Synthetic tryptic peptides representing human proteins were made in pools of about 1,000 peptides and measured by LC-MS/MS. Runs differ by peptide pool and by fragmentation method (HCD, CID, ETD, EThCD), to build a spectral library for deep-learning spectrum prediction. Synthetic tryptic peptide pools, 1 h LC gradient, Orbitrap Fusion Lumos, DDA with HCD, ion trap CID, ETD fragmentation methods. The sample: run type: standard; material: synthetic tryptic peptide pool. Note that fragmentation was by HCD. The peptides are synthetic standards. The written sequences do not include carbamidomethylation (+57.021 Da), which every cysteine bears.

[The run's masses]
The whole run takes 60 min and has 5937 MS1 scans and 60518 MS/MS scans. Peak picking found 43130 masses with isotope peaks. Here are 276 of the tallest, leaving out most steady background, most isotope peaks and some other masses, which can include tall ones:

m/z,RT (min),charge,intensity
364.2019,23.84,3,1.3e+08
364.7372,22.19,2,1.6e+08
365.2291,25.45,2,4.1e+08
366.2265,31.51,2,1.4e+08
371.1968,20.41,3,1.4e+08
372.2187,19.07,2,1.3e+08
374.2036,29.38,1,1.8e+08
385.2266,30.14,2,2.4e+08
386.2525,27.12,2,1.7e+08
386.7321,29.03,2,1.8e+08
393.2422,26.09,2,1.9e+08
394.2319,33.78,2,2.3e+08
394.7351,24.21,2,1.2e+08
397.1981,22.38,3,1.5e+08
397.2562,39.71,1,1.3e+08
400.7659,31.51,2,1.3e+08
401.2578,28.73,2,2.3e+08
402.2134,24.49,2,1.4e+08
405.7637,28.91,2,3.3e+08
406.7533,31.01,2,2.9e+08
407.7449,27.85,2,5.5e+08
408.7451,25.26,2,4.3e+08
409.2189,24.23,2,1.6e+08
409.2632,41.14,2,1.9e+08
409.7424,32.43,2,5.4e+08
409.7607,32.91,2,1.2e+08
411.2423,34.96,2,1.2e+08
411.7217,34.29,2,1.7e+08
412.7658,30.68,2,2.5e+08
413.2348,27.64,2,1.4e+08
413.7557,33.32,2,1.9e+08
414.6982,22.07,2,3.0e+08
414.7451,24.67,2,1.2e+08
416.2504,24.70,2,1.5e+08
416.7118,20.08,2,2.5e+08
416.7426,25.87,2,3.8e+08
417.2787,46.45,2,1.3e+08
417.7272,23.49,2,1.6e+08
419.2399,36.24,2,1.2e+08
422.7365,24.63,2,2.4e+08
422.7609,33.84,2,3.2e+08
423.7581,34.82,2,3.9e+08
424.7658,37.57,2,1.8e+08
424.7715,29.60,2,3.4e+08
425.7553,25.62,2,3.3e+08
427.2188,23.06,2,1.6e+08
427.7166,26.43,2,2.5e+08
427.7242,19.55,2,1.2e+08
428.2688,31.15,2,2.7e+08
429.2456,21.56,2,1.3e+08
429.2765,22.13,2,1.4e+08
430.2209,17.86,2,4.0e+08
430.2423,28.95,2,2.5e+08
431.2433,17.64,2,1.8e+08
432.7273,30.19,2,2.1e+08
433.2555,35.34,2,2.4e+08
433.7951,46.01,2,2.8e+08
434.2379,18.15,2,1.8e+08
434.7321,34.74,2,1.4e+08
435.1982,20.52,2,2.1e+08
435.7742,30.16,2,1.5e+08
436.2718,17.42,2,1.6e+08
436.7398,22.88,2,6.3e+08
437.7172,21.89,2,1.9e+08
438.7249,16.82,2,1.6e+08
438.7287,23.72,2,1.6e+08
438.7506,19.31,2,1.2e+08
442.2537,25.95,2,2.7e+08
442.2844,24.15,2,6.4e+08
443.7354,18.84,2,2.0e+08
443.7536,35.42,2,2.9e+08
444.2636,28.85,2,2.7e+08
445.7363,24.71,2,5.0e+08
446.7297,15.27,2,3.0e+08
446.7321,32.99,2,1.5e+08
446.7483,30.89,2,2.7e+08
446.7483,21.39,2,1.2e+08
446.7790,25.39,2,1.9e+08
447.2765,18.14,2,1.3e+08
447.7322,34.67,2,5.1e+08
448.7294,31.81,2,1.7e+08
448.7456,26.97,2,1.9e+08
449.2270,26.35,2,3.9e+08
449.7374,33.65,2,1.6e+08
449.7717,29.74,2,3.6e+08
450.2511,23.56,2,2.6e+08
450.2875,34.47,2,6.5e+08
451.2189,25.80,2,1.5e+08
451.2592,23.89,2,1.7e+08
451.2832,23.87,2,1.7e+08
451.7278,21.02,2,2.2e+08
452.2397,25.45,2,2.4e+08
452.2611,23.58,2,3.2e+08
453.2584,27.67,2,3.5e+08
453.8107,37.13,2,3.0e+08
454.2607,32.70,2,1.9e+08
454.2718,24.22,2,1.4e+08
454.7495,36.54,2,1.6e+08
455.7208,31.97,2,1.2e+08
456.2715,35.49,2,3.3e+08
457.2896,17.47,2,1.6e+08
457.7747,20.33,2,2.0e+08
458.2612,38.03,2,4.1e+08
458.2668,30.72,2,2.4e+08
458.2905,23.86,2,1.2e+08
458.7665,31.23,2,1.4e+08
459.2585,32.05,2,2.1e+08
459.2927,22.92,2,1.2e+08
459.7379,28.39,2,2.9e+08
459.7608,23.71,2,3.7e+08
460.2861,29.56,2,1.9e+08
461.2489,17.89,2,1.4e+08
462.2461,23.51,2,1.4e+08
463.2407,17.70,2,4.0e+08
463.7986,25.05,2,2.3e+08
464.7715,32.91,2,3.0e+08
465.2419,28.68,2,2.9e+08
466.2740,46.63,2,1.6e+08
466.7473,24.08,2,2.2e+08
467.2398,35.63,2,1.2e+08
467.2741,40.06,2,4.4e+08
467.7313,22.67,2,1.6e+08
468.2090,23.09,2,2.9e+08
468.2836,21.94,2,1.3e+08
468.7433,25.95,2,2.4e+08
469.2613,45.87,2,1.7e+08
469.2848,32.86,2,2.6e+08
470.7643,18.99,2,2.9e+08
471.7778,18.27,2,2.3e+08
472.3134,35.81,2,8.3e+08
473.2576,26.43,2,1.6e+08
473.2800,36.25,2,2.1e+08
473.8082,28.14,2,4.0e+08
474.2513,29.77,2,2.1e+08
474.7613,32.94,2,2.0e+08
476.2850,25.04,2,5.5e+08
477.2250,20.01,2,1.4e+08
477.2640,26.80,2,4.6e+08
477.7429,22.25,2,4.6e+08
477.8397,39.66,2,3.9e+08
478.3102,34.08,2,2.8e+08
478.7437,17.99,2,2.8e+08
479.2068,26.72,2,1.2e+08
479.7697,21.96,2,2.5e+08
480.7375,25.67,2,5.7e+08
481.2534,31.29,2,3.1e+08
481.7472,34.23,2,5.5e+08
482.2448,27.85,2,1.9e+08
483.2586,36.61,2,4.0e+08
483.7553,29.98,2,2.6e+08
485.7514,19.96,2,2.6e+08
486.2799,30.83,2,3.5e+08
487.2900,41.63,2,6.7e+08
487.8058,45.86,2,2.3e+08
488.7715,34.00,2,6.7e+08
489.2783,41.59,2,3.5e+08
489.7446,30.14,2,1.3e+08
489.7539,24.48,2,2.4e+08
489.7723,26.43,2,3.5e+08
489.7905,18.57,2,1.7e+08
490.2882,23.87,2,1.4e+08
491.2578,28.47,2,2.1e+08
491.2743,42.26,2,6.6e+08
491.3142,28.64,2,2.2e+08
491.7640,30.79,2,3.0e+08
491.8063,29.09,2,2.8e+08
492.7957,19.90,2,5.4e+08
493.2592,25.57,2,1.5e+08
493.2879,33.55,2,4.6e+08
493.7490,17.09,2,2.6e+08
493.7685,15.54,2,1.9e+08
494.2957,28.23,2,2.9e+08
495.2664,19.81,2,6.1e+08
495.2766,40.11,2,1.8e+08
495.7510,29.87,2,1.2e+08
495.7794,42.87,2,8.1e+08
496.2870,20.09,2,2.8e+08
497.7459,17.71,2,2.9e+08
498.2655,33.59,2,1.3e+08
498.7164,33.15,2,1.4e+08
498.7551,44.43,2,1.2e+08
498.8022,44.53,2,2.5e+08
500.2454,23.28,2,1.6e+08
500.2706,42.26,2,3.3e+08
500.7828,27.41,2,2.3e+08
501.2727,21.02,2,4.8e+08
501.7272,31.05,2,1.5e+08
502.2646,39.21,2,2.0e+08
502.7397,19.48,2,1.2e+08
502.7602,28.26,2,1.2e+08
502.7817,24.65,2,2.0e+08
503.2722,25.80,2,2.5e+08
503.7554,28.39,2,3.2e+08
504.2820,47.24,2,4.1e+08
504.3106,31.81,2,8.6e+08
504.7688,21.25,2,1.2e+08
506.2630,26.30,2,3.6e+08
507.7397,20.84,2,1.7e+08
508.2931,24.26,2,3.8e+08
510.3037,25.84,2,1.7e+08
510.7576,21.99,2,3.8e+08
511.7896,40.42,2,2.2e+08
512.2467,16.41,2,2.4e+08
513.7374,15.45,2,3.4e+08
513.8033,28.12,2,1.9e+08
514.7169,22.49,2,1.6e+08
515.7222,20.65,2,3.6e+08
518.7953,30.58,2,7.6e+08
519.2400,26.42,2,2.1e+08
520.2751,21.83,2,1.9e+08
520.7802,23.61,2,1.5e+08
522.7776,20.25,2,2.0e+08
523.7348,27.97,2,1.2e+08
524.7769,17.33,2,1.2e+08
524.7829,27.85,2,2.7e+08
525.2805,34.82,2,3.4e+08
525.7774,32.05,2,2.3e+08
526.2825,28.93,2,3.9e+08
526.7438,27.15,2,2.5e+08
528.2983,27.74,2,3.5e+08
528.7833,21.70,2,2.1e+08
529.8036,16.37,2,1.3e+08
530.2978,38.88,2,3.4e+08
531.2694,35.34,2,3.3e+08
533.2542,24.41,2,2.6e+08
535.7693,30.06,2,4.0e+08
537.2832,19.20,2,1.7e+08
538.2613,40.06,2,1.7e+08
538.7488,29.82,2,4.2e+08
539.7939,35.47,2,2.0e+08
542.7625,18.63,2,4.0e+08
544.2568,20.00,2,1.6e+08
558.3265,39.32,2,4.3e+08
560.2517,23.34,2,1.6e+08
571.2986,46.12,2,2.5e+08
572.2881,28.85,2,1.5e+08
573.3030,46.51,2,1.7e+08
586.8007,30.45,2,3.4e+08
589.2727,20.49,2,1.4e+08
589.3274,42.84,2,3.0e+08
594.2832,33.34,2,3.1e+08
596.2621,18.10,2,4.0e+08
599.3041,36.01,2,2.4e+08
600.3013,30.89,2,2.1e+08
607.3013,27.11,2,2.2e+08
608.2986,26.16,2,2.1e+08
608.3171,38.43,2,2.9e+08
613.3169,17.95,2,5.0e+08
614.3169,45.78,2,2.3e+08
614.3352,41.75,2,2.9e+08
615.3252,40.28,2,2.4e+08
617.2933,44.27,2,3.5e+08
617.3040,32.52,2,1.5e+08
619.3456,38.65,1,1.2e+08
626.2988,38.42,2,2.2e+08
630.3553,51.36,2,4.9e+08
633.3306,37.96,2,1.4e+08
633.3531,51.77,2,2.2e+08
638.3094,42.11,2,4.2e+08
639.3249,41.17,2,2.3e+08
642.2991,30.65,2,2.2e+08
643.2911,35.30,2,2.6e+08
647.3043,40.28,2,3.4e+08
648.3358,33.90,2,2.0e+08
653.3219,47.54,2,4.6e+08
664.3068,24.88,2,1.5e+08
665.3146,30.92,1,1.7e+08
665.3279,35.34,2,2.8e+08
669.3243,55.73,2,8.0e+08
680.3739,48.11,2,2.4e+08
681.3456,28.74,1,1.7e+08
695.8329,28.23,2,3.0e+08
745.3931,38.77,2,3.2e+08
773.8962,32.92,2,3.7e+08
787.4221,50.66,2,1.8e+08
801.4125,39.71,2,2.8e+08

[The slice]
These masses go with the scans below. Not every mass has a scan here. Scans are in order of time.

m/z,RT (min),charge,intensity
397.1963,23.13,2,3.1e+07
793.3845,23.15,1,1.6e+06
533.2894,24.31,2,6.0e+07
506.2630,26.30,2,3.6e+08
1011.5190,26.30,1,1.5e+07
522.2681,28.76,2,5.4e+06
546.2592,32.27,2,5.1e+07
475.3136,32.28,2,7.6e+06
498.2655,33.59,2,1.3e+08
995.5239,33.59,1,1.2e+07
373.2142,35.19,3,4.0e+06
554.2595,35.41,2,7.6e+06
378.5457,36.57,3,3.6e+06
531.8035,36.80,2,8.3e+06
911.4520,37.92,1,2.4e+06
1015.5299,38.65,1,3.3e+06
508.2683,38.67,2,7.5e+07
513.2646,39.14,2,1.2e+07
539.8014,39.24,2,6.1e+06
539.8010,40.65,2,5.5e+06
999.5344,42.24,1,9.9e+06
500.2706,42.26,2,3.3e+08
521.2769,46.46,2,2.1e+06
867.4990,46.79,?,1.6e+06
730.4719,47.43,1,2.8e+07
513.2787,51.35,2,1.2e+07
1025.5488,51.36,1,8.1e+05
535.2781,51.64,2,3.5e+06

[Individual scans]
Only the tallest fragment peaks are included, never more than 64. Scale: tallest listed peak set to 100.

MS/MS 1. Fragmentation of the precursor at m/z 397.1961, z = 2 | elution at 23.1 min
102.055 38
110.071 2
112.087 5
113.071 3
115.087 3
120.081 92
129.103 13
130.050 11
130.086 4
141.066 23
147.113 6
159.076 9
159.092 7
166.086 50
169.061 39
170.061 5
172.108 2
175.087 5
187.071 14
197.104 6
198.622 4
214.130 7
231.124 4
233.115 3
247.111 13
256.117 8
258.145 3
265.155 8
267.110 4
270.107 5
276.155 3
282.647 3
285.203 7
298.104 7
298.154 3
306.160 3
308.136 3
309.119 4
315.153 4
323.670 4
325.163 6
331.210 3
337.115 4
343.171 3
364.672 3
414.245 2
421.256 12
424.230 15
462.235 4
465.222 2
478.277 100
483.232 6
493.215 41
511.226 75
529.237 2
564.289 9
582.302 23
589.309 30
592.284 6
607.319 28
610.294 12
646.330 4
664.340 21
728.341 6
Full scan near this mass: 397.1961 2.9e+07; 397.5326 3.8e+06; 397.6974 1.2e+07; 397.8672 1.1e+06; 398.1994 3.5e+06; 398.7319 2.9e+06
Top hit: EGEGRVF
How sure: 0.99
Alternative assignments: none found
Peaks accounted for: 478.277 = y4, 120.081 = immonium F, 511.226 = b5-H2O, 166.086 = y1, 169.061 = b2-H2O, 102.055 = a1, 589.309 = y5-H2O, 607.319 = y5, 664.340 = y6, 187.071 = b2, 421.256 = y3, 610.294 = b6-H2O, 159.076 = a2, 256.117 = b5-H2O++, 265.155 = y2, 298.104 = b3-H2O, 214.130 = internal GR, 325.163 = internal EGR-H2O, 112.087 = immonium R-NH3, 323.670 = y6-H2O++, 646.330 = y6-H2O, 343.171 = internal EGR, 529.237 = b5

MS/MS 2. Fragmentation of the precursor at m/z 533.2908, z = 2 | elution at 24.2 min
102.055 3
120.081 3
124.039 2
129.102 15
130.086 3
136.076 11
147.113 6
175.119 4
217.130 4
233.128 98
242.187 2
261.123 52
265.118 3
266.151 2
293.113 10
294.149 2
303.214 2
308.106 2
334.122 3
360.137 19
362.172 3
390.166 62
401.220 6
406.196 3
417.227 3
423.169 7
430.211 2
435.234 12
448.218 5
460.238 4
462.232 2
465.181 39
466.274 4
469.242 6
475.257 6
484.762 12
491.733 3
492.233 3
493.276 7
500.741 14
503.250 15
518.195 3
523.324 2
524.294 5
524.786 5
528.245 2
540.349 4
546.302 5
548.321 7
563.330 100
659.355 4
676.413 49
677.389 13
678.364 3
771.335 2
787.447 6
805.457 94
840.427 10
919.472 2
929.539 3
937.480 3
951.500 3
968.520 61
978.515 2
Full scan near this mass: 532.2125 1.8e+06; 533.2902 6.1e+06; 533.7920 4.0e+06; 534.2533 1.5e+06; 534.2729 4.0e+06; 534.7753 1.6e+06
Top hit: PYELPYRK
How sure: 0.99
Alternative assignments: none found
Peaks accounted for: 563.330 = y4, 233.128 = a2, 805.457 = y6, 390.166 = b3, 968.520 = y7, 261.123 = b2, 676.413 = y5, 503.250 = b4, 129.102 = y1-H2O, 484.762 = y7++, 136.076 = immonium Y, 293.113 = internal YE, 147.113 = y1, 787.447 = y6-H2O, 475.257 = a4, 546.302 = y4-NH3, 460.238 = b7++, 466.274 = y3, 265.118 = internal YE-CO, 362.172 = a3, 102.055 = immonium E, 406.196 = internal YEL, 951.500 = y7-NH3, 417.227 = internal PYR, 130.086 = y1-NH3, 919.472 = b7, 303.214 = y2

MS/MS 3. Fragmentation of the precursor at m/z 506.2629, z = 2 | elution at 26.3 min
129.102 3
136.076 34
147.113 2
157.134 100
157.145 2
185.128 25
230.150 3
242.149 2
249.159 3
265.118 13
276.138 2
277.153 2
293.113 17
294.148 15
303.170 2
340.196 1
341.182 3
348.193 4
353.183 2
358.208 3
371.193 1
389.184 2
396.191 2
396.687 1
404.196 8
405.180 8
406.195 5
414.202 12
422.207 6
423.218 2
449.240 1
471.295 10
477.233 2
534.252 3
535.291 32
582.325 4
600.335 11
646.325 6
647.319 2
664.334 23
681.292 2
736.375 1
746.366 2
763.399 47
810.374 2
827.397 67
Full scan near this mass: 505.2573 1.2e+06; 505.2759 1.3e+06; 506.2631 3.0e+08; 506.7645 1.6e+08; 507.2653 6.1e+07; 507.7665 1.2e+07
Top hit: AIYELQM[+15.9949]K
How sure: 0.99
Alternative assignments: none found
Peaks accounted for: 157.134 = a2, 827.397 = y6, 763.399 = y6-CH4SO, 136.076 = immonium Y, 535.291 = y4, 185.128 = b2, 664.334 = y5, 293.113 = internal YE, 294.148 = y2, 265.118 = internal YE-CO, 414.202 = y6++, 600.335 = y5-CH4SO, 471.295 = y4-CH4SO, 405.180 = y3-NH3, 404.196 = y3-H2O, 422.207 = y3, 646.325 = y5-H2O, 406.195 = internal IYE, 348.193 = b3, 534.252 = internal YELQ, 249.159 = internal IY-CO, 358.208 = y3-CH4SO, 129.102 = y1-H2O, 230.150 = y2-CH4SO, 242.149 = internal LQ, 477.233 = b4, 810.374 = y6-NH3, 147.113 = y1, 276.138 = y2-H2O, 277.153 = internal IY, 389.184 = internal LQM[+15.9949], 353.183 = internal ELQ-H2O, 371.193 = internal ELQ, 449.240 = a4

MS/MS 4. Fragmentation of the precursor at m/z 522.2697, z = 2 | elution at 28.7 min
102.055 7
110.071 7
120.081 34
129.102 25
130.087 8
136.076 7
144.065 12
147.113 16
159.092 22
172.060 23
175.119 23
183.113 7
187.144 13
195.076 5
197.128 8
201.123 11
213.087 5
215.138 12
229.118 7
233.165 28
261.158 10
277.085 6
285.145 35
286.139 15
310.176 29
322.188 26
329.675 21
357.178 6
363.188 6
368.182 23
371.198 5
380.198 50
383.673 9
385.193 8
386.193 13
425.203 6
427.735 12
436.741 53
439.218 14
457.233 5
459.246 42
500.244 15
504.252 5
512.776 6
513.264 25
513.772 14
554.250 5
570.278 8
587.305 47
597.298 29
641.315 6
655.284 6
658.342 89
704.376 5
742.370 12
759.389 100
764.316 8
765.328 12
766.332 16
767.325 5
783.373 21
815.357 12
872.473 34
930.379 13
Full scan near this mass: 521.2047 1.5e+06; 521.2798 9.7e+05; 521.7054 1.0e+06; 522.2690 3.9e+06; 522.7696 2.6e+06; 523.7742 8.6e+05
Top hit: [+42.0106]-ELTAQHFR
How sure: 0.90
Alternative assignments: none found
Peaks accounted for: 759.389 = y6, 658.342 = y5, 436.741 = y7++, 380.198 = y6++, 587.305 = y4, 459.246 = y3, 285.145 = b2, 120.081 = immonium F, 872.473 = y7, 322.188 = y2, 513.264 = parent-H2O++, 172.060 = b1, 175.119 = y1, 368.182 = b3-H2O, 329.675 = y5++, 439.218 = b4-H2O, 187.144 = internal LT-CO, 386.193 = b3, 215.138 = internal LT, 427.735 = y7-H2O++, 144.065 = a1, 742.370 = y6-NH3, 197.128 = internal LT-H2O, 570.278 = y4-NH3, 110.071 = immonium H, 102.055 = immonium E, 641.315 = y5-NH3, 457.233 = b4, 371.198 = y6-H2O++

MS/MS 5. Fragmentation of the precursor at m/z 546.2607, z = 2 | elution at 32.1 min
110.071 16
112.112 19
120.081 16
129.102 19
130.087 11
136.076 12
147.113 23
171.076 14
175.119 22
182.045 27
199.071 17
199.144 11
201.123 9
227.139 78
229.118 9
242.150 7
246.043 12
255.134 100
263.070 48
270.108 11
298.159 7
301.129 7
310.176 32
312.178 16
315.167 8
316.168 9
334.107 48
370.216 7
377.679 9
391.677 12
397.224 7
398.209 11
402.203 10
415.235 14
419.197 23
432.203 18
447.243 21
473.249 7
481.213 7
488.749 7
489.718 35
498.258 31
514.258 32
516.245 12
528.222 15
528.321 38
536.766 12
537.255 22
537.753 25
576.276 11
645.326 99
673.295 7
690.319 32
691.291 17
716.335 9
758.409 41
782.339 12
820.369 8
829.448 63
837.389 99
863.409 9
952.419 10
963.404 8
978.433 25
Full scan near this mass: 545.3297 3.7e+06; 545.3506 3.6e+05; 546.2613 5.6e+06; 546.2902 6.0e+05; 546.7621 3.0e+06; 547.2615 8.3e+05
Top hit: [+26.0157]-LDFNEHYK
How sure: 0.50
Alternative assignments: other (0.50)
Peaks accounted for: 255.134 = b2, 837.389 = y6, 227.139 = a2, 690.319 = y5, 310.176 = y2, 537.753 = parent-NH3++, 419.197 = y6++, 147.113 = y1, 537.255 = parent-H2O++, 129.102 = y1-H2O, 112.112 = a1, 120.081 = immonium F, 110.071 = immonium H, 528.222 = internal FNEH, 516.245 = b4, 391.677 = b6++, 782.339 = b6, 136.076 = immonium Y, 576.276 = y4, 130.087 = y1-NH3, 952.419 = y7, 402.203 = b3, 820.369 = y6-NH3, 673.295 = y5-NH3, 301.129 = internal HY

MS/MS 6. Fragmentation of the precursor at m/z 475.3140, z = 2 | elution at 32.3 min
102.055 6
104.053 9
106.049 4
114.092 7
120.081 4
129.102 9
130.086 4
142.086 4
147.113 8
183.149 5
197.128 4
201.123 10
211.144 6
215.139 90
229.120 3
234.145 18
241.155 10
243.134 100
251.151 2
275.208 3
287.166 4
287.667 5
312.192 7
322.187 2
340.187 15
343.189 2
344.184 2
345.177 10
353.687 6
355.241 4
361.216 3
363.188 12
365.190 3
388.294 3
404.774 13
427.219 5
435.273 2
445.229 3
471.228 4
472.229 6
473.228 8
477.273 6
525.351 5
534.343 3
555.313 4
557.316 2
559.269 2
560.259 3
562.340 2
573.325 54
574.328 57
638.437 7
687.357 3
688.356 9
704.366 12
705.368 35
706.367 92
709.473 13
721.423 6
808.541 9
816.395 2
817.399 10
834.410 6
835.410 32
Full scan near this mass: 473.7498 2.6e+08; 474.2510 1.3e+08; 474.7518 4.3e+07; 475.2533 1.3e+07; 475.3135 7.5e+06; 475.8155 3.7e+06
Top hit: [+42.0106]-VVALHLKK
How sure: 0.40
Alternative assignments: other (0.60)
Peaks accounted for: 404.774 = y7++, 709.473 = y6, 241.155 = b2, 808.541 = y7, 129.102 = y1-H2O, 147.113 = y1, 114.092 = a1, 638.437 = y5, 312.192 = b3, 525.351 = y4, 355.241 = y6++, 130.086 = y1-NH3, 142.086 = b1, 388.294 = y3, 534.343 = a5, 275.208 = y2, 562.340 = b5

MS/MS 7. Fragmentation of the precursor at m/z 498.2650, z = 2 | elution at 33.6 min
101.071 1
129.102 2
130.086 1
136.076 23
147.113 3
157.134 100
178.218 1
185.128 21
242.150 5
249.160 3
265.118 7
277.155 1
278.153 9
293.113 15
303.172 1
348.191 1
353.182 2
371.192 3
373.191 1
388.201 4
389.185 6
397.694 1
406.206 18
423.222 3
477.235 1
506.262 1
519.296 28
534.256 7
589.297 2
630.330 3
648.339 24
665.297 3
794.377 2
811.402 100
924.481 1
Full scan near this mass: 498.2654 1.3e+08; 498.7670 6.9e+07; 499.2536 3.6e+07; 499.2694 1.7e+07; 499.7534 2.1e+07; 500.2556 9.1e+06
Against scan 3, the neutral mass is about 16.00 Da lighter. The peaks in common include scan 3's b2, b3, b4 and y1. Shifted by that mass: that scan's y2 to 278.153, y4 to 519.296, y5 to 648.339, y6 to 811.402.
Top hit: AIYELQMK
How sure: 0.99
Alternative assignments: none found
Peaks accounted for: 811.402 = y6, 157.134 = a2, 519.296 = y4, 648.339 = y5, 136.076 = immonium Y, 185.128 = b2, 293.113 = internal YE, 278.153 = y2, 534.256 = internal YELQ, 265.118 = internal YE-CO, 389.185 = y3-NH3, 242.150 = internal LQ, 388.201 = y3-H2O, 147.113 = y1, 630.330 = y5-H2O, 371.192 = internal ELQ, 249.160 = internal IY-CO, 129.102 = y1-H2O, 794.377 = y6-NH3, 353.182 = internal ELQ-H2O, 348.191 = b3, 277.155 = internal IY, 924.481 = y7, 477.235 = b4, 130.086 = y1-NH3, 373.191 = internal LQM, 397.694 = y6-NH3++, 101.071 = immonium Q

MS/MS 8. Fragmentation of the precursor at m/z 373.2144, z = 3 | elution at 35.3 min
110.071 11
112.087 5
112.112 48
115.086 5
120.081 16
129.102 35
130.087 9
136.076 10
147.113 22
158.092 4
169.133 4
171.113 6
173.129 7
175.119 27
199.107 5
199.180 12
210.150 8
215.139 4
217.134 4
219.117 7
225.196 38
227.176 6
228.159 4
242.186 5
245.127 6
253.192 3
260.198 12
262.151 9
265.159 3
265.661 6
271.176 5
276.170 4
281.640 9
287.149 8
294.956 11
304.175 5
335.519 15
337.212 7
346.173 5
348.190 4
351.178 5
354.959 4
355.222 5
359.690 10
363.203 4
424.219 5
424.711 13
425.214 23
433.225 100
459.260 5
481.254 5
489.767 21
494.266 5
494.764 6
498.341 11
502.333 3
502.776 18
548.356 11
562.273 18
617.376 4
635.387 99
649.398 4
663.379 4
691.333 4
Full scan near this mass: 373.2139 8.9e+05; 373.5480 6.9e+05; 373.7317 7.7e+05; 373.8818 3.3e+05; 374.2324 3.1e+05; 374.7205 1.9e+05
Top hit: [+26.0157]-LLFRHYSR
How sure: 0.85
Alternative assignments: other (0.15)
Peaks accounted for: 433.225 = y6++, 112.112 = a1, 225.196 = a2, 175.119 = y1, 425.214 = y3, 489.767 = y7++, 562.273 = y4, 120.081 = immonium F, 424.711 = y6-NH3++, 110.071 = immonium H, 359.690 = y5++, 136.076 = immonium Y, 262.151 = y2, 281.640 = y4++, 245.127 = y2-NH3, 112.087 = immonium R-NH3, 424.219 = y6-H2O++, 304.175 = internal FR, 351.178 = y5-NH3++, 481.254 = y7-NH3++, 158.092 = y1-NH3, 253.192 = b2

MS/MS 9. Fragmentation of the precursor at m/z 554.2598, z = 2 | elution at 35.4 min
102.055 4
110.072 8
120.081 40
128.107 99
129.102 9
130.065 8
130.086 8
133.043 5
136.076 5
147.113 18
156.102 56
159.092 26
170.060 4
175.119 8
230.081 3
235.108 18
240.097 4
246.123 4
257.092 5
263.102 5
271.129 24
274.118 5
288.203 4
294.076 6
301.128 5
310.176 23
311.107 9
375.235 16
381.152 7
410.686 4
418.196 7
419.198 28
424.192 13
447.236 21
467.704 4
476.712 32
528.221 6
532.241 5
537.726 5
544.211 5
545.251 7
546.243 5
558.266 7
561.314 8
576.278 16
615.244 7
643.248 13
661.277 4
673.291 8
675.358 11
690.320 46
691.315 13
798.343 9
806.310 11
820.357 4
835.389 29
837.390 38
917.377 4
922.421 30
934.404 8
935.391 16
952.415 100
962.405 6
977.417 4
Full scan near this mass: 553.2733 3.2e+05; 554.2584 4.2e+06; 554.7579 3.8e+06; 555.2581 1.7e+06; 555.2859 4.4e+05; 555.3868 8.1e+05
Top hit: [+42.0106]-LDFNEHYK
How sure: 0.90
Alternative assignments: none found
Peaks accounted for: 952.415 = y7, 128.107 = a1, 156.102 = b1, 690.320 = y5, 120.081 = immonium F, 837.390 = y6, 476.712 = y7++, 419.198 = y6++, 271.129 = b2, 310.176 = y2, 447.236 = y3, 147.113 = y1, 235.108 = internal DF-CO, 935.391 = y7-NH3, 576.278 = y4, 129.102 = y1-H2O, 798.343 = b6, 934.404 = y7-H2O, 673.291 = y5-NH3, 110.072 = immonium H, 130.086 = y1-NH3, 381.152 = internal NEH, 545.251 = parent-H2O++, 558.266 = y4-H2O, 418.196 = b3, 528.221 = internal FNEH, 136.076 = immonium Y, 263.102 = internal DF, 301.128 = internal HY, 532.241 = b4, 544.211 = internal NEHY, 820.357 = y6-NH3, 102.055 = immonium E, 661.277 = b5, 410.686 = y6-NH3++, 467.704 = y7-H2O++

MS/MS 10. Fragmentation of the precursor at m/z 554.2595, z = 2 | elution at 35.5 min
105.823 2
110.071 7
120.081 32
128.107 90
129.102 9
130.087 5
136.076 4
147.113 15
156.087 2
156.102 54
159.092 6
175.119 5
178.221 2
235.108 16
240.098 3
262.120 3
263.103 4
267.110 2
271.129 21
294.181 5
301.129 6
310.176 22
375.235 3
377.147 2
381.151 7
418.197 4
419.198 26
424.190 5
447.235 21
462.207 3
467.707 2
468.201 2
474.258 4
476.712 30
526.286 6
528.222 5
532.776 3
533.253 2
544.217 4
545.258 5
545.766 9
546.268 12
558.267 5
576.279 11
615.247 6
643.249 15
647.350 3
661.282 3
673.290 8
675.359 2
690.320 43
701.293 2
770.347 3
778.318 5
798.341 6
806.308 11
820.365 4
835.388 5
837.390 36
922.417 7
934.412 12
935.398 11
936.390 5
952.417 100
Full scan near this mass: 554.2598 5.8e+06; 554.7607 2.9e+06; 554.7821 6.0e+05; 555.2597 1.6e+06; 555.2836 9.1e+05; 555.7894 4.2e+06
Same precursor as scan 9 and at about the same time. Shared peaks include that scan's y2, y3, y4, y5, y6, y6++, y7 and y7++.
Top hit: [+42.0106]-LDFNEHYK
How sure: 0.85
Alternative assignments: other (0.15)
Peaks accounted for: 952.417 = y7, 128.107 = a1, 156.102 = b1, 690.320 = y5, 837.390 = y6, 120.081 = immonium F, 476.712 = y7++, 419.198 = y6++, 310.176 = y2, 447.235 = y3, 271.129 = b2, 235.108 = internal DF-CO, 147.113 = y1, 934.412 = y7-H2O, 935.398 = y7-NH3, 576.279 = y4, 129.102 = y1-H2O, 673.290 = y5-NH3, 110.071 = immonium H, 381.151 = internal NEH, 301.129 = internal HY, 798.341 = b6, 130.087 = y1-NH3, 528.222 = internal FNEH, 558.267 = y4-H2O, 545.258 = parent-H2O++, 820.365 = y6-NH3, 418.197 = b3, 544.217 = internal NEHY, 136.076 = immonium Y, 263.103 = internal DF, 661.282 = b5, 262.120 = internal FN, 770.347 = a6, 468.201 = y7-NH3++, 377.147 = internal DFN, 467.707 = y7-H2O++, 267.110 = internal EH

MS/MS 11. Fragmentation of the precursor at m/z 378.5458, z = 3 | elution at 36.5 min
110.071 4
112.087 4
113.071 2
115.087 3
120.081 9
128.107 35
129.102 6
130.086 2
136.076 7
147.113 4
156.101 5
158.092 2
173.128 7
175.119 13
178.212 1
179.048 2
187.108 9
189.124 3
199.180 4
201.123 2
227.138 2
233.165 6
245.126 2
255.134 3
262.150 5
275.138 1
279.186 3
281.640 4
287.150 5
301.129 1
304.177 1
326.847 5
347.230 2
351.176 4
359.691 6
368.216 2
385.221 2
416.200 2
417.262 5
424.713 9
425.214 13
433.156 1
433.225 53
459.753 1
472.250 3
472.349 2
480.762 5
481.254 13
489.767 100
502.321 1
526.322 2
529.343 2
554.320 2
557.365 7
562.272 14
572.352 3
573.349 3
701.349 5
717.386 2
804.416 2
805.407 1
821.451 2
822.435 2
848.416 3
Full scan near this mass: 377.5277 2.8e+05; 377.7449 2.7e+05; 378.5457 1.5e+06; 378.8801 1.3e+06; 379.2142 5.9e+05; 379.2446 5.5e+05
Compared with scan 8, the neutral mass is about 15.99 Da heavier. The peaks in common include that scan's y1, y2, y3, y4, y4++, y5++, y6++ and y7++.
Top hit: [+42.0106]-LLFRHYSR
How sure: 0.90
Alternative assignments: none found
Peaks accounted for: 489.767 = y7++, 433.225 = y6++, 128.107 = a1, 562.272 = y4, 425.214 = y3, 481.254 = y7-NH3++, 175.119 = y1, 424.713 = y6-NH3++, 120.081 = immonium F, 136.076 = immonium Y, 359.691 = y5++, 262.150 = y2, 156.101 = b1, 417.262 = internal LFR, 480.762 = y7-H2O++, 326.847 = y7+++, 701.349 = y5-NH3, 281.640 = y4++, 110.071 = immonium H, 351.176 = y5-NH3++, 112.087 = immonium R-NH3, 848.416 = y6-NH3, 572.352 = b4, 554.320 = internal LFRH, 245.126 = y2-NH3, 158.092 = y1-NH3, 304.177 = internal FR, 301.129 = internal HY

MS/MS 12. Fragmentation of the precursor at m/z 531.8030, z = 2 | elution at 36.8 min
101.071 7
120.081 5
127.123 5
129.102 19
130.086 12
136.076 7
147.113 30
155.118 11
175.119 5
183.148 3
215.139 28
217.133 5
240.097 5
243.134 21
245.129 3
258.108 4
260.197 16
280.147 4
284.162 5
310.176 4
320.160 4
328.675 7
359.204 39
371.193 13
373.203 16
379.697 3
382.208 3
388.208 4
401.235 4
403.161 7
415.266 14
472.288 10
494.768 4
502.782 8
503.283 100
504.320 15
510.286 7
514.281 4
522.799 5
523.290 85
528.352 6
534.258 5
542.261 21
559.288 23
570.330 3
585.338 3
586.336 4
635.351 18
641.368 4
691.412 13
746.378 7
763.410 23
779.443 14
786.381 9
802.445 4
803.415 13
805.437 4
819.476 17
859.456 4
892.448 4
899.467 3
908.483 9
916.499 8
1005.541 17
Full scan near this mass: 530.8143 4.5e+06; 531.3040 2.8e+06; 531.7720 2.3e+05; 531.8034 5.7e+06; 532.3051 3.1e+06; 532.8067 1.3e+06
Top hit: [+26.0157]-KEFQPFLK
How sure: 0.90
Alternative assignments: none found
Peaks accounted for: 523.290 = parent-NH3++, 147.113 = y1, 559.288 = b4, 542.261 = b4-NH3, 129.102 = y1-H2O, 260.197 = y2, 504.320 = y4, 779.443 = y6, 803.415 = b6, 130.086 = y1-NH3, 155.118 = b1, 786.381 = b6-NH3, 908.483 = y7, 916.499 = b7, 328.675 = b5++, 101.071 = immonium Q, 284.162 = b2, 127.123 = a1, 120.081 = immonium F, 522.799 = parent-H2O++, 320.160 = b5-NH3++, 280.147 = b4++, 899.467 = b7-NH3

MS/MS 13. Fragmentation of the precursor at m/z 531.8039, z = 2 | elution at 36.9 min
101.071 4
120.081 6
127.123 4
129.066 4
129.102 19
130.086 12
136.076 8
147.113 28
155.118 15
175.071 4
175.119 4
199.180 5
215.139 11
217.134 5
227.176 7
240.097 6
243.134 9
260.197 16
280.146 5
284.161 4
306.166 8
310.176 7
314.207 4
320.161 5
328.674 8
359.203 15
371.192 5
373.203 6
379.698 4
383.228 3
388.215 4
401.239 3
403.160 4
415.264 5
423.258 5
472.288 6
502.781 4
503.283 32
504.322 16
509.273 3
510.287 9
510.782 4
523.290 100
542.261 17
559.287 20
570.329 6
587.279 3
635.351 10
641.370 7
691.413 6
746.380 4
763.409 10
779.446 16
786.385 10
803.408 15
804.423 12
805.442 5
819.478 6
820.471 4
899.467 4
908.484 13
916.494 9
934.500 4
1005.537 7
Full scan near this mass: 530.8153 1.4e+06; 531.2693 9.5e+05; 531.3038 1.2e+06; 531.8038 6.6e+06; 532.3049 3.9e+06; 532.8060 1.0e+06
The same precursor as scan 12 and at about the same time. Recurring here: that scan's b5++, b6, b7, y1, y2, y4, y6 and y7.
Top hit: [+26.0157]-KEFQPFLK
How sure: 0.90
Alternative assignments: none found
Peaks accounted for: 523.290 = parent-NH3++, 147.113 = y1, 559.287 = b4, 129.102 = y1-H2O, 542.261 = b4-NH3, 779.446 = y6, 260.197 = y2, 504.322 = y4, 155.118 = b1, 803.408 = b6, 908.484 = y7, 130.086 = y1-NH3, 786.385 = b6-NH3, 916.494 = b7, 328.674 = b5++, 120.081 = immonium F, 320.161 = b5-NH3++, 280.146 = b4++, 127.123 = a1, 284.161 = b2, 899.467 = b7-NH3, 101.071 = immonium Q

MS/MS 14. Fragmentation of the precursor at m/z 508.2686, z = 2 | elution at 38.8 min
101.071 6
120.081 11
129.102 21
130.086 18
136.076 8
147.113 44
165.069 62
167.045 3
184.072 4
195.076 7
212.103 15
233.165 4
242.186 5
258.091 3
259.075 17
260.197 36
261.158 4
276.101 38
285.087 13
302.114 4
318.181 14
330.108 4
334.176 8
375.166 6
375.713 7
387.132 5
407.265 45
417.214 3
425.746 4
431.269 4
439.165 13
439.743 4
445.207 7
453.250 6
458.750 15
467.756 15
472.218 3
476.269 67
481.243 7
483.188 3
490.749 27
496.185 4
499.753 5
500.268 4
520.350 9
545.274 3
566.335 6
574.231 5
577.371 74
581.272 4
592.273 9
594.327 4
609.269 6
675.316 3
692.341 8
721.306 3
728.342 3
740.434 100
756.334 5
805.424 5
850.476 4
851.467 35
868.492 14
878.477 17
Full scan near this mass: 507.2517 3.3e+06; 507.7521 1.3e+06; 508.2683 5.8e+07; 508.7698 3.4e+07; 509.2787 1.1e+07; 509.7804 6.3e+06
Top hit: M[+15.9949]QYGLFLK
How sure: 0.99
Alternative assignments: none found
Peaks accounted for: 740.434 = y6, 577.371 = y5, 476.269 = parent-CH4SO++, 407.265 = y3, 147.113 = y1, 276.101 = b2, 260.197 = y2, 851.467 = y7-NH3, 129.102 = y1-H2O, 130.086 = y1-NH3, 259.075 = b2-NH3, 212.103 = b2-CH4SO, 318.181 = internal GLF, 868.492 = y7, 439.165 = b3, 120.081 = immonium F, 520.350 = y4, 136.076 = immonium Y, 692.341 = b6-CH4SO, 334.176 = internal YGL, 481.243 = internal YGLF, 375.166 = b3-CH4SO, 101.071 = immonium Q, 609.269 = b5, 499.753 = parent-NH3++, 242.186 = y2-H2O, 756.334 = b6, 805.424 = b7-CH4SO, 431.269 = internal GLFL, 261.158 = internal LF, 496.185 = b4, 233.165 = internal LF-CO, 581.272 = a5, 545.274 = b5-CH4SO, 258.091 = b2-H2O, 728.342 = a6

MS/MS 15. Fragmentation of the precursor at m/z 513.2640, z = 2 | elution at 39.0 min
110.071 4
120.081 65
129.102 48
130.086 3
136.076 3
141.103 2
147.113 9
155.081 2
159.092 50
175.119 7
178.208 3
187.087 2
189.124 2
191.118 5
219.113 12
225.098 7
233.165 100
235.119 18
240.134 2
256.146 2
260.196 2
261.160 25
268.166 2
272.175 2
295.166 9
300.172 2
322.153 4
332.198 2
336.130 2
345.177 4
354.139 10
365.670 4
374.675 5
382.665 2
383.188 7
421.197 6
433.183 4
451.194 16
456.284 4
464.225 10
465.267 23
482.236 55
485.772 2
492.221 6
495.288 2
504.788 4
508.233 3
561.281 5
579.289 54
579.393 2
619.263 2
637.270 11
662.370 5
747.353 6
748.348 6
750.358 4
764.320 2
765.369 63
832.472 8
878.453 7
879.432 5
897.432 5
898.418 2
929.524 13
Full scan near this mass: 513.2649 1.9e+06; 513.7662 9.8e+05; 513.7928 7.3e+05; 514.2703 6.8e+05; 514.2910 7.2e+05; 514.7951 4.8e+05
Top hit: FLWPHSE[-18.0106]K
How sure: 0.80
Alternative assignments: FLWPHS[-18.0106]EK (0.10)
These differ only in where the modification sits.
Peaks accounted for, assuming the first: 233.165 = a2, 120.081 = immonium F, 765.369 = y6, 482.236 = y4, 579.289 = y5, 159.092 = immonium W, 129.102 = y1-H2O, 261.160 = b2, 235.119 = internal PH, 464.225 = y4-H2O, 147.113 = y1, 878.453 = y7, 383.188 = y6++, 225.098 = internal HS, 748.348 = y6-NH3, 421.197 = internal WPH, 747.353 = y6-H2O, 561.281 = y5-H2O, 374.675 = y6-NH3++, 345.177 = y3, 322.153 = internal PHS, 433.183 = internal PHSE[-18.0106], 110.071 = immonium H, 508.233 = internal WPHS, 130.086 = y1-NH3, 240.134 = y2-H2O, 272.175 = internal LW-CO, 336.130 = internal HSE[-18.0106], 300.172 = internal LW

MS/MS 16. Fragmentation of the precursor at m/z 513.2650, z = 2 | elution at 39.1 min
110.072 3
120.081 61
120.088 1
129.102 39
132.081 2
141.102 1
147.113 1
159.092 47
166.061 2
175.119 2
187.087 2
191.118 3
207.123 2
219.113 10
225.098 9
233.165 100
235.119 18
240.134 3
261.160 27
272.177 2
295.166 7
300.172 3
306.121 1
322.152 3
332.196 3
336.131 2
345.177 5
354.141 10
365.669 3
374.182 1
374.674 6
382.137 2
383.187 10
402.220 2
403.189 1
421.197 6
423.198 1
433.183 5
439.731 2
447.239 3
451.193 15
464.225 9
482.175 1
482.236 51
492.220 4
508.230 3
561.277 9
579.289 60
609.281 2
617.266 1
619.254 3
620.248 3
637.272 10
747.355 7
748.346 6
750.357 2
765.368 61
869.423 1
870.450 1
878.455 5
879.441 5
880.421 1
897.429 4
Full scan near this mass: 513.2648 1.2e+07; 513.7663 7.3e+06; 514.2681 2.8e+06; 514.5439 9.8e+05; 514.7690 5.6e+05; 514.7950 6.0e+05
Top hit: FLWPHSE[-18.0106]K
How sure: 0.75
Alternative assignments: FLWPHS[-18.0106]EK (0.10); other (0.15)
These differ only in where the modification sits.
Peaks accounted for, assuming the first: 233.165 = a2, 120.081 = immonium F, 765.368 = y6, 579.289 = y5, 482.236 = y4, 159.092 = immonium W, 129.102 = y1-H2O, 261.160 = b2, 235.119 = internal PH, 383.187 = y6++, 225.098 = internal HS, 464.225 = y4-H2O, 561.277 = y5-H2O, 747.355 = y6-H2O, 421.197 = internal WPH, 748.346 = y6-NH3, 374.674 = y6-NH3++, 878.455 = y7, 433.183 = internal PHSE[-18.0106], 345.177 = y3, 322.152 = internal PHS, 300.172 = internal LW, 508.230 = internal WPHS, 447.239 = b3, 240.134 = y2-H2O, 110.072 = immonium H, 336.131 = internal HSE[-18.0106], 207.123 = internal PH-CO, 272.177 = internal LW-CO, 439.731 = y7++, 374.182 = y6-H2O++, 147.113 = y1

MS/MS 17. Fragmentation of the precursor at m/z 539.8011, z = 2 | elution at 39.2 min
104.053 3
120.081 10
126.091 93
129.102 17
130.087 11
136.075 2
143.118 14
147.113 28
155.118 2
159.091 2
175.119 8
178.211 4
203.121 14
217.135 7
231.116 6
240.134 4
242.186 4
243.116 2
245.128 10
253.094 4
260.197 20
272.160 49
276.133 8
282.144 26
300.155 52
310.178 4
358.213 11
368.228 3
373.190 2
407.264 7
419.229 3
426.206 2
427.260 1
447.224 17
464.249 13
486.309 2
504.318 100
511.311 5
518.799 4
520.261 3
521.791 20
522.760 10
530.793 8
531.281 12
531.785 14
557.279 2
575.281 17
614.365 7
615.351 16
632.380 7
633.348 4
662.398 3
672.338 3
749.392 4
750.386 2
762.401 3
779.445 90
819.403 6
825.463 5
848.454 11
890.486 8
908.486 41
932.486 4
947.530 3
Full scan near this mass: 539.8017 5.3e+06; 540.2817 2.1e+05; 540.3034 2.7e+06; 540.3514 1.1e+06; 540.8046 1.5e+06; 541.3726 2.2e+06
Compared with scan 13, this peptide measures about 15.99 Da heavier. Recurring here: that scan's y1, y2, y4, y6 and y7. Moved by the same mass: that scan's b2 to 300.155, b4 to 575.281, b6 to 819.403, b7 to 932.486.
Top hit: [+42.0106]-KEFQPFLK
How sure: 0.90
Alternative assignments: none found
Peaks accounted for: 504.318 = y4, 779.445 = y6, 300.155 = b2, 272.160 = a2, 908.486 = y7, 147.113 = y1, 282.144 = b2-H2O, 260.197 = y2, 575.281 = b4, 129.102 = y1-H2O, 447.224 = b3, 615.351 = y5-NH3, 143.118 = a1, 130.087 = y1-NH3, 358.213 = internal PFL, 120.081 = immonium F, 245.128 = internal PF, 276.133 = internal FQ, 530.793 = parent-H2O++, 632.380 = y5, 407.264 = y3, 217.135 = internal PF-CO, 819.403 = b6, 932.486 = b7, 242.186 = y2-H2O, 672.338 = b5, 419.229 = a3, 486.309 = y4-H2O, 373.190 = internal FQP

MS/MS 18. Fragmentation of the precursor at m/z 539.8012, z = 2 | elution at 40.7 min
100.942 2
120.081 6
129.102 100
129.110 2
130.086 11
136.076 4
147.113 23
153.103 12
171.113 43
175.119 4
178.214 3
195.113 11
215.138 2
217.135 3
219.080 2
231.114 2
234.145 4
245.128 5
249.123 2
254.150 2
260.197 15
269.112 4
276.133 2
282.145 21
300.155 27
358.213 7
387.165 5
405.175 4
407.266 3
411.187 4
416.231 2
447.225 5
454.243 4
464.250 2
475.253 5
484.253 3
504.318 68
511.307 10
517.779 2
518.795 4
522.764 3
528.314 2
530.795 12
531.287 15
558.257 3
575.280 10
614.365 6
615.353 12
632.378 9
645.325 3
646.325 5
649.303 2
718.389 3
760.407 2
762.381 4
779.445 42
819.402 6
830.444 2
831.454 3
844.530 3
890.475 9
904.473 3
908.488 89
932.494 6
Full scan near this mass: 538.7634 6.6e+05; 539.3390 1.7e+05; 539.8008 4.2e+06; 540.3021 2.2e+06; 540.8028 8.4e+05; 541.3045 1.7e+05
The same precursor as scan 17. Recurring here: scan 17's b7, y1, y2, y3, y4, y5, y6 and y7.
Top hit: [+42.0106]-KEFQPFLK
How sure: 0.90
Alternative assignments: none found
Peaks accounted for: 129.102 = y1-H2O, 908.488 = y7, 504.318 = y4, 171.113 = b1, 779.445 = y6, 300.155 = b2, 147.113 = y1, 282.145 = b2-H2O, 260.197 = y2, 531.287 = parent-NH3++, 615.353 = y5-NH3, 530.795 = parent-H2O++, 130.086 = y1-NH3, 575.280 = b4, 632.378 = y5, 890.475 = y7-H2O, 358.213 = internal PFL, 819.402 = b6, 932.494 = b7, 120.081 = immonium F, 245.128 = internal PF, 387.165 = internal EFQ-H2O, 447.225 = b3, 405.175 = internal EFQ, 407.266 = y3, 217.135 = internal PF-CO, 558.257 = b4-NH3, 276.133 = internal FQ

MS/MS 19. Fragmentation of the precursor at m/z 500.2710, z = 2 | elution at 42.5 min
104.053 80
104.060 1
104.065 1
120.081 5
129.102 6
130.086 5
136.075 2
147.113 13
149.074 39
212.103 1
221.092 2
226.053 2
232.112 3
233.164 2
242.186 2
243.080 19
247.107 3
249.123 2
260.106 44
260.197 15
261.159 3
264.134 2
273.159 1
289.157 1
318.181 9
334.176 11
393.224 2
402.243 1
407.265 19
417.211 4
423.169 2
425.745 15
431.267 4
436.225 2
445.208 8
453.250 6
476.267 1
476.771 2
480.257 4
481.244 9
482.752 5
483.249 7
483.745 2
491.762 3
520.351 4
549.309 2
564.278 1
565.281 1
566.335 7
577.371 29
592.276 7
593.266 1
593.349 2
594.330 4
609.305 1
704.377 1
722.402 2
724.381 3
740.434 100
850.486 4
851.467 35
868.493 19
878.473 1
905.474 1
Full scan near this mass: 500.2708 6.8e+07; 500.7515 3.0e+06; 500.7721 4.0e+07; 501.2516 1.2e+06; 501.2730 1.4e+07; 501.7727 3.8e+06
Compared with scan 14, the neutral mass is about 16.00 Da lighter. The peaks in common include scan 14's y1, y2, y3, y4, y5, y6 and y7. Moved by the same mass: scan 14's b2 to 260.106, b3 to 423.169.
Top hit: MQYGLFLK
How sure: 0.99
Alternative assignments: none found
Peaks accounted for: 740.434 = y6, 104.053 = immonium M, 260.106 = b2, 851.467 = y7-NH3, 577.371 = y5, 868.493 = y7, 243.080 = b2-NH3, 407.265 = y3, 260.197 = y2, 147.113 = y1, 334.176 = internal YGL, 318.181 = internal GLF, 481.244 = internal YGLF, 129.102 = y1-H2O, 130.086 = y1-NH3, 120.081 = immonium F, 520.351 = y4, 431.267 = internal GLFL, 232.112 = a2, 491.762 = parent-NH3++, 261.159 = internal LF, 242.186 = y2-H2O, 423.169 = b3, 221.092 = internal YG, 136.075 = immonium Y, 233.164 = internal LF-CO

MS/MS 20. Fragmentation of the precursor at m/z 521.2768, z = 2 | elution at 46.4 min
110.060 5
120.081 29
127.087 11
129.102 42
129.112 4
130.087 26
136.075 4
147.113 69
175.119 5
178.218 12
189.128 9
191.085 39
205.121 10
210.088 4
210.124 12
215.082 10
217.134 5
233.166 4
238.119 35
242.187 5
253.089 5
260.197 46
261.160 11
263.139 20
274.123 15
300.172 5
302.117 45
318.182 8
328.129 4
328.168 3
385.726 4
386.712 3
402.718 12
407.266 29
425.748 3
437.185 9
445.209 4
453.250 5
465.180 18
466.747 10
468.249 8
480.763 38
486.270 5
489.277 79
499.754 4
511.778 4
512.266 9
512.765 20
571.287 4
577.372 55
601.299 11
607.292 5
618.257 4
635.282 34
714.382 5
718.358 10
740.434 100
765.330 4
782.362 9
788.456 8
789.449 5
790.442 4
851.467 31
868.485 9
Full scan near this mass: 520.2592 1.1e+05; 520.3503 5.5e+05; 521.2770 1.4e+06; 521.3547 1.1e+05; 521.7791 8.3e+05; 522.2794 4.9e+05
Against scan 14, the neutral mass is about 26.02 Da heavier. The peaks in common include scan 14's y1, y2, y3, y5 and y6. Moved by the same mass: that scan's b2 to 302.117, b3 to 465.180, b5 to 635.282, b6 to 782.362.
Top hit: [+26.0157]-M[+15.9949]QYGLFLK
How sure: 0.90
Alternative assignments: none found
Peaks accounted for: 740.434 = y6, 489.277 = parent-CH4SO++, 147.113 = y1, 577.372 = y5, 260.197 = y2, 302.117 = b2, 129.102 = y1-H2O, 238.119 = b2-CH4SO, 635.282 = b5, 851.467 = y7-NH3, 120.081 = immonium F, 407.266 = y3, 130.087 = y1-NH3, 512.765 = parent-NH3++, 465.180 = b3, 274.123 = a2, 261.160 = internal LF, 718.358 = b6-CH4SO, 437.185 = a3, 782.362 = b6, 512.266 = parent-H2O++, 318.182 = internal GLF, 607.292 = a5, 242.187 = y2-H2O, 571.287 = b5-CH4SO, 233.166 = internal LF-CO, 618.257 = b5-NH3, 136.075 = immonium Y, 765.330 = b6-NH3

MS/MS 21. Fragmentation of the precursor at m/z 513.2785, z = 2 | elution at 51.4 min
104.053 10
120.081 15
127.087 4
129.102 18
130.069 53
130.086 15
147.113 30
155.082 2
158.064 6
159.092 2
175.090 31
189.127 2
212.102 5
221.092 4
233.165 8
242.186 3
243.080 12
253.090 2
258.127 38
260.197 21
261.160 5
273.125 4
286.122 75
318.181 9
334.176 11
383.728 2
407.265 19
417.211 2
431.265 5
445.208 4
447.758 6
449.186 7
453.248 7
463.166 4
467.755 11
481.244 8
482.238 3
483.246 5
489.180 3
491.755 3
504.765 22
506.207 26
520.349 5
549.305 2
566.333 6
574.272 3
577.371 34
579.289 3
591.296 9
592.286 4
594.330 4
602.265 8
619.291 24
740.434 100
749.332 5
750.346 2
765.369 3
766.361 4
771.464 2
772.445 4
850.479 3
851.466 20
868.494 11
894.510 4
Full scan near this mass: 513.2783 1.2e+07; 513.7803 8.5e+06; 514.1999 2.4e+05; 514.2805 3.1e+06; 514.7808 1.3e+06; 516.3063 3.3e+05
Relative to scan 20, the neutral mass is about 16.00 Da lighter. Recurring here: scan 20's y1, y2, y3, y5 and y6. Moved by the same mass: that scan's b2 to 286.122, b3 to 449.186, b5 to 619.291, b6 to 766.361.
Top hit: [+26.0157]-MQYGLFLK
How sure: 0.90
Alternative assignments: none found
Peaks accounted for: 740.434 = y6, 286.122 = b2, 130.069 = a1, 258.127 = a2, 577.371 = y5, 147.113 = y1, 506.207 = b4, 619.291 = b5, 504.765 = parent-NH3++, 260.197 = y2, 851.466 = y7-NH3, 407.265 = y3, 129.102 = y1-H2O, 120.081 = immonium F, 130.086 = y1-NH3, 868.494 = y7, 334.176 = internal YGL, 104.053 = immonium M, 591.296 = a5, 318.181 = internal GLF, 233.165 = internal LF-CO, 602.265 = b5-NH3, 481.244 = internal YGLF, 449.186 = b3, 158.064 = b1, 431.265 = internal GLFL, 520.349 = y4, 261.160 = internal LF, 749.332 = b6-NH3, 766.361 = b6, 221.092 = internal YG, 242.186 = y2-H2O, 489.180 = b4-NH3

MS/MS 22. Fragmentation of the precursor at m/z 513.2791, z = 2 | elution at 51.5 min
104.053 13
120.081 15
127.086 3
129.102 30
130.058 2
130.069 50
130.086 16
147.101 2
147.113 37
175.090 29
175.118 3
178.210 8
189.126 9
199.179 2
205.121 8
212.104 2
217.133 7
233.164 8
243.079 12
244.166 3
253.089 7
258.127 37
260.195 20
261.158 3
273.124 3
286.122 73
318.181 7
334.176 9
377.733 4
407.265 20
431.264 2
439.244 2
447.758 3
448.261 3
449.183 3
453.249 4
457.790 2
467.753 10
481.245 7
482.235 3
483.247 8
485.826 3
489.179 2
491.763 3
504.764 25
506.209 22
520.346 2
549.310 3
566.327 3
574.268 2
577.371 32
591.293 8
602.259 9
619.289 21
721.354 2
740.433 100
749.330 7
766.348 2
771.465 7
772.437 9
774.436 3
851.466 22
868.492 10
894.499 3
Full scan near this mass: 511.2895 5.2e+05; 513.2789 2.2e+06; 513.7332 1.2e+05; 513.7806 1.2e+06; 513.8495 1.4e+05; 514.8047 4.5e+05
The same precursor as scan 21 and at about the same time. The peaks in common include that scan's b6, y1, y2, y3, y4, y5, y6 and y7.
Top hit: [+26.0157]-MQYGLFLK
How sure: 0.90
Alternative assignments: none found
Peaks accounted for: 740.433 = y6, 286.122 = b2, 130.069 = a1, 147.113 = y1, 258.127 = a2, 577.371 = y5, 129.102 = y1-H2O, 504.764 = parent-NH3++, 851.466 = y7-NH3, 506.209 = b4, 619.289 = b5, 260.195 = y2, 407.265 = y3, 130.086 = y1-NH3, 120.081 = immonium F, 104.053 = immonium M, 868.492 = y7, 334.176 = internal YGL, 602.259 = b5-NH3, 591.293 = a5, 233.164 = internal LF-CO, 481.245 = internal YGLF, 318.181 = internal GLF, 749.330 = b6-NH3, 449.183 = b3, 261.158 = internal LF, 489.179 = b4-NH3, 520.346 = y4, 766.348 = b6, 431.264 = internal GLFL

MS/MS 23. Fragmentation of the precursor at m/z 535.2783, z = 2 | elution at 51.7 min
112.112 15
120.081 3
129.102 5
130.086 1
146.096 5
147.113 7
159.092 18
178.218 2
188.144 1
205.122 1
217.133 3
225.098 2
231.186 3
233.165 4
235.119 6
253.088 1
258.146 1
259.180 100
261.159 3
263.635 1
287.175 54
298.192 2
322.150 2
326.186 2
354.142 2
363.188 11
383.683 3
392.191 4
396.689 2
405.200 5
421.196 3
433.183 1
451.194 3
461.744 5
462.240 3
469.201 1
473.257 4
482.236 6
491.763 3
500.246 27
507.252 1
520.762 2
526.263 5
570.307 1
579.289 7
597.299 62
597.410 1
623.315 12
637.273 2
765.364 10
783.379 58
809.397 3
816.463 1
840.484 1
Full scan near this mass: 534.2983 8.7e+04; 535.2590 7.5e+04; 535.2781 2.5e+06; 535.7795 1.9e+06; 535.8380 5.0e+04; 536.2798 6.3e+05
Top hit: [+26.0157]-FLWPHSEK
How sure: 0.50
Alternative assignments: other (0.50)
Peaks accounted for: 259.180 = a2, 597.299 = y5, 783.379 = y6, 287.175 = b2, 500.246 = y4, 159.092 = immonium W, 363.188 = y3, 765.364 = y6-H2O, 147.113 = y1, 579.289 = y5-H2O, 482.236 = y4-H2O, 235.119 = internal PH, 129.102 = y1-H2O, 146.096 = a1, 473.257 = b3, 392.191 = y6++, 120.081 = immonium F, 383.683 = y6-NH3++, 421.196 = internal WPH, 451.194 = internal PHSE, 322.150 = internal PHS, 354.142 = internal HSE, 225.098 = internal HS, 130.086 = y1-NH3, 258.146 = y2-H2O, 570.307 = b4

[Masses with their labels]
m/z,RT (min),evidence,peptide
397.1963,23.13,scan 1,EGEGRVF
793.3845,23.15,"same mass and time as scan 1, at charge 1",EGEGRVF
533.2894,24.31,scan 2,PYELPYRK
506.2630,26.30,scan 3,AIYELQM[+15.9949]K
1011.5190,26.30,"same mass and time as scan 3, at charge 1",AIYELQM[+15.9949]K
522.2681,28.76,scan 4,[+42.0106]-ELTAQHFR
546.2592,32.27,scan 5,[+26.0157]-LDFNEHYK (only a guess)
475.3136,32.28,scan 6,[+42.0106]-VVALHLKK (only a guess)
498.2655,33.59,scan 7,AIYELQMK
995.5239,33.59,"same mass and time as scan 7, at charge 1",AIYELQMK
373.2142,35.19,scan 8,[+26.0157]-LLFRHYSR
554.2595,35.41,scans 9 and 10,[+42.0106]-LDFNEHYK
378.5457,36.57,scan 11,[+42.0106]-LLFRHYSR
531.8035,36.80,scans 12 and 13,[+26.0157]-KEFQPFLK
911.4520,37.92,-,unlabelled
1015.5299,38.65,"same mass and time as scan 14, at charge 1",M[+15.9949]QYGLFLK
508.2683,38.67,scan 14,M[+15.9949]QYGLFLK
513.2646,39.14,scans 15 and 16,FLWPHSE[-18.0106]K (site uncertain)
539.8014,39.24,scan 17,[+42.0106]-KEFQPFLK
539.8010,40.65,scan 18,[+42.0106]-KEFQPFLK
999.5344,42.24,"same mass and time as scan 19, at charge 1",MQYGLFLK
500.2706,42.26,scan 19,MQYGLFLK
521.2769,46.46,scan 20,[+26.0157]-M[+15.9949]QYGLFLK
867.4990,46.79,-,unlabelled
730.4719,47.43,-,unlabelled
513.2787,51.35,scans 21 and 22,[+26.0157]-MQYGLFLK
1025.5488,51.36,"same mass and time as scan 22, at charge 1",[+26.0157]-MQYGLFLK
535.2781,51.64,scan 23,[+26.0157]-FLWPHSEK (uncertain)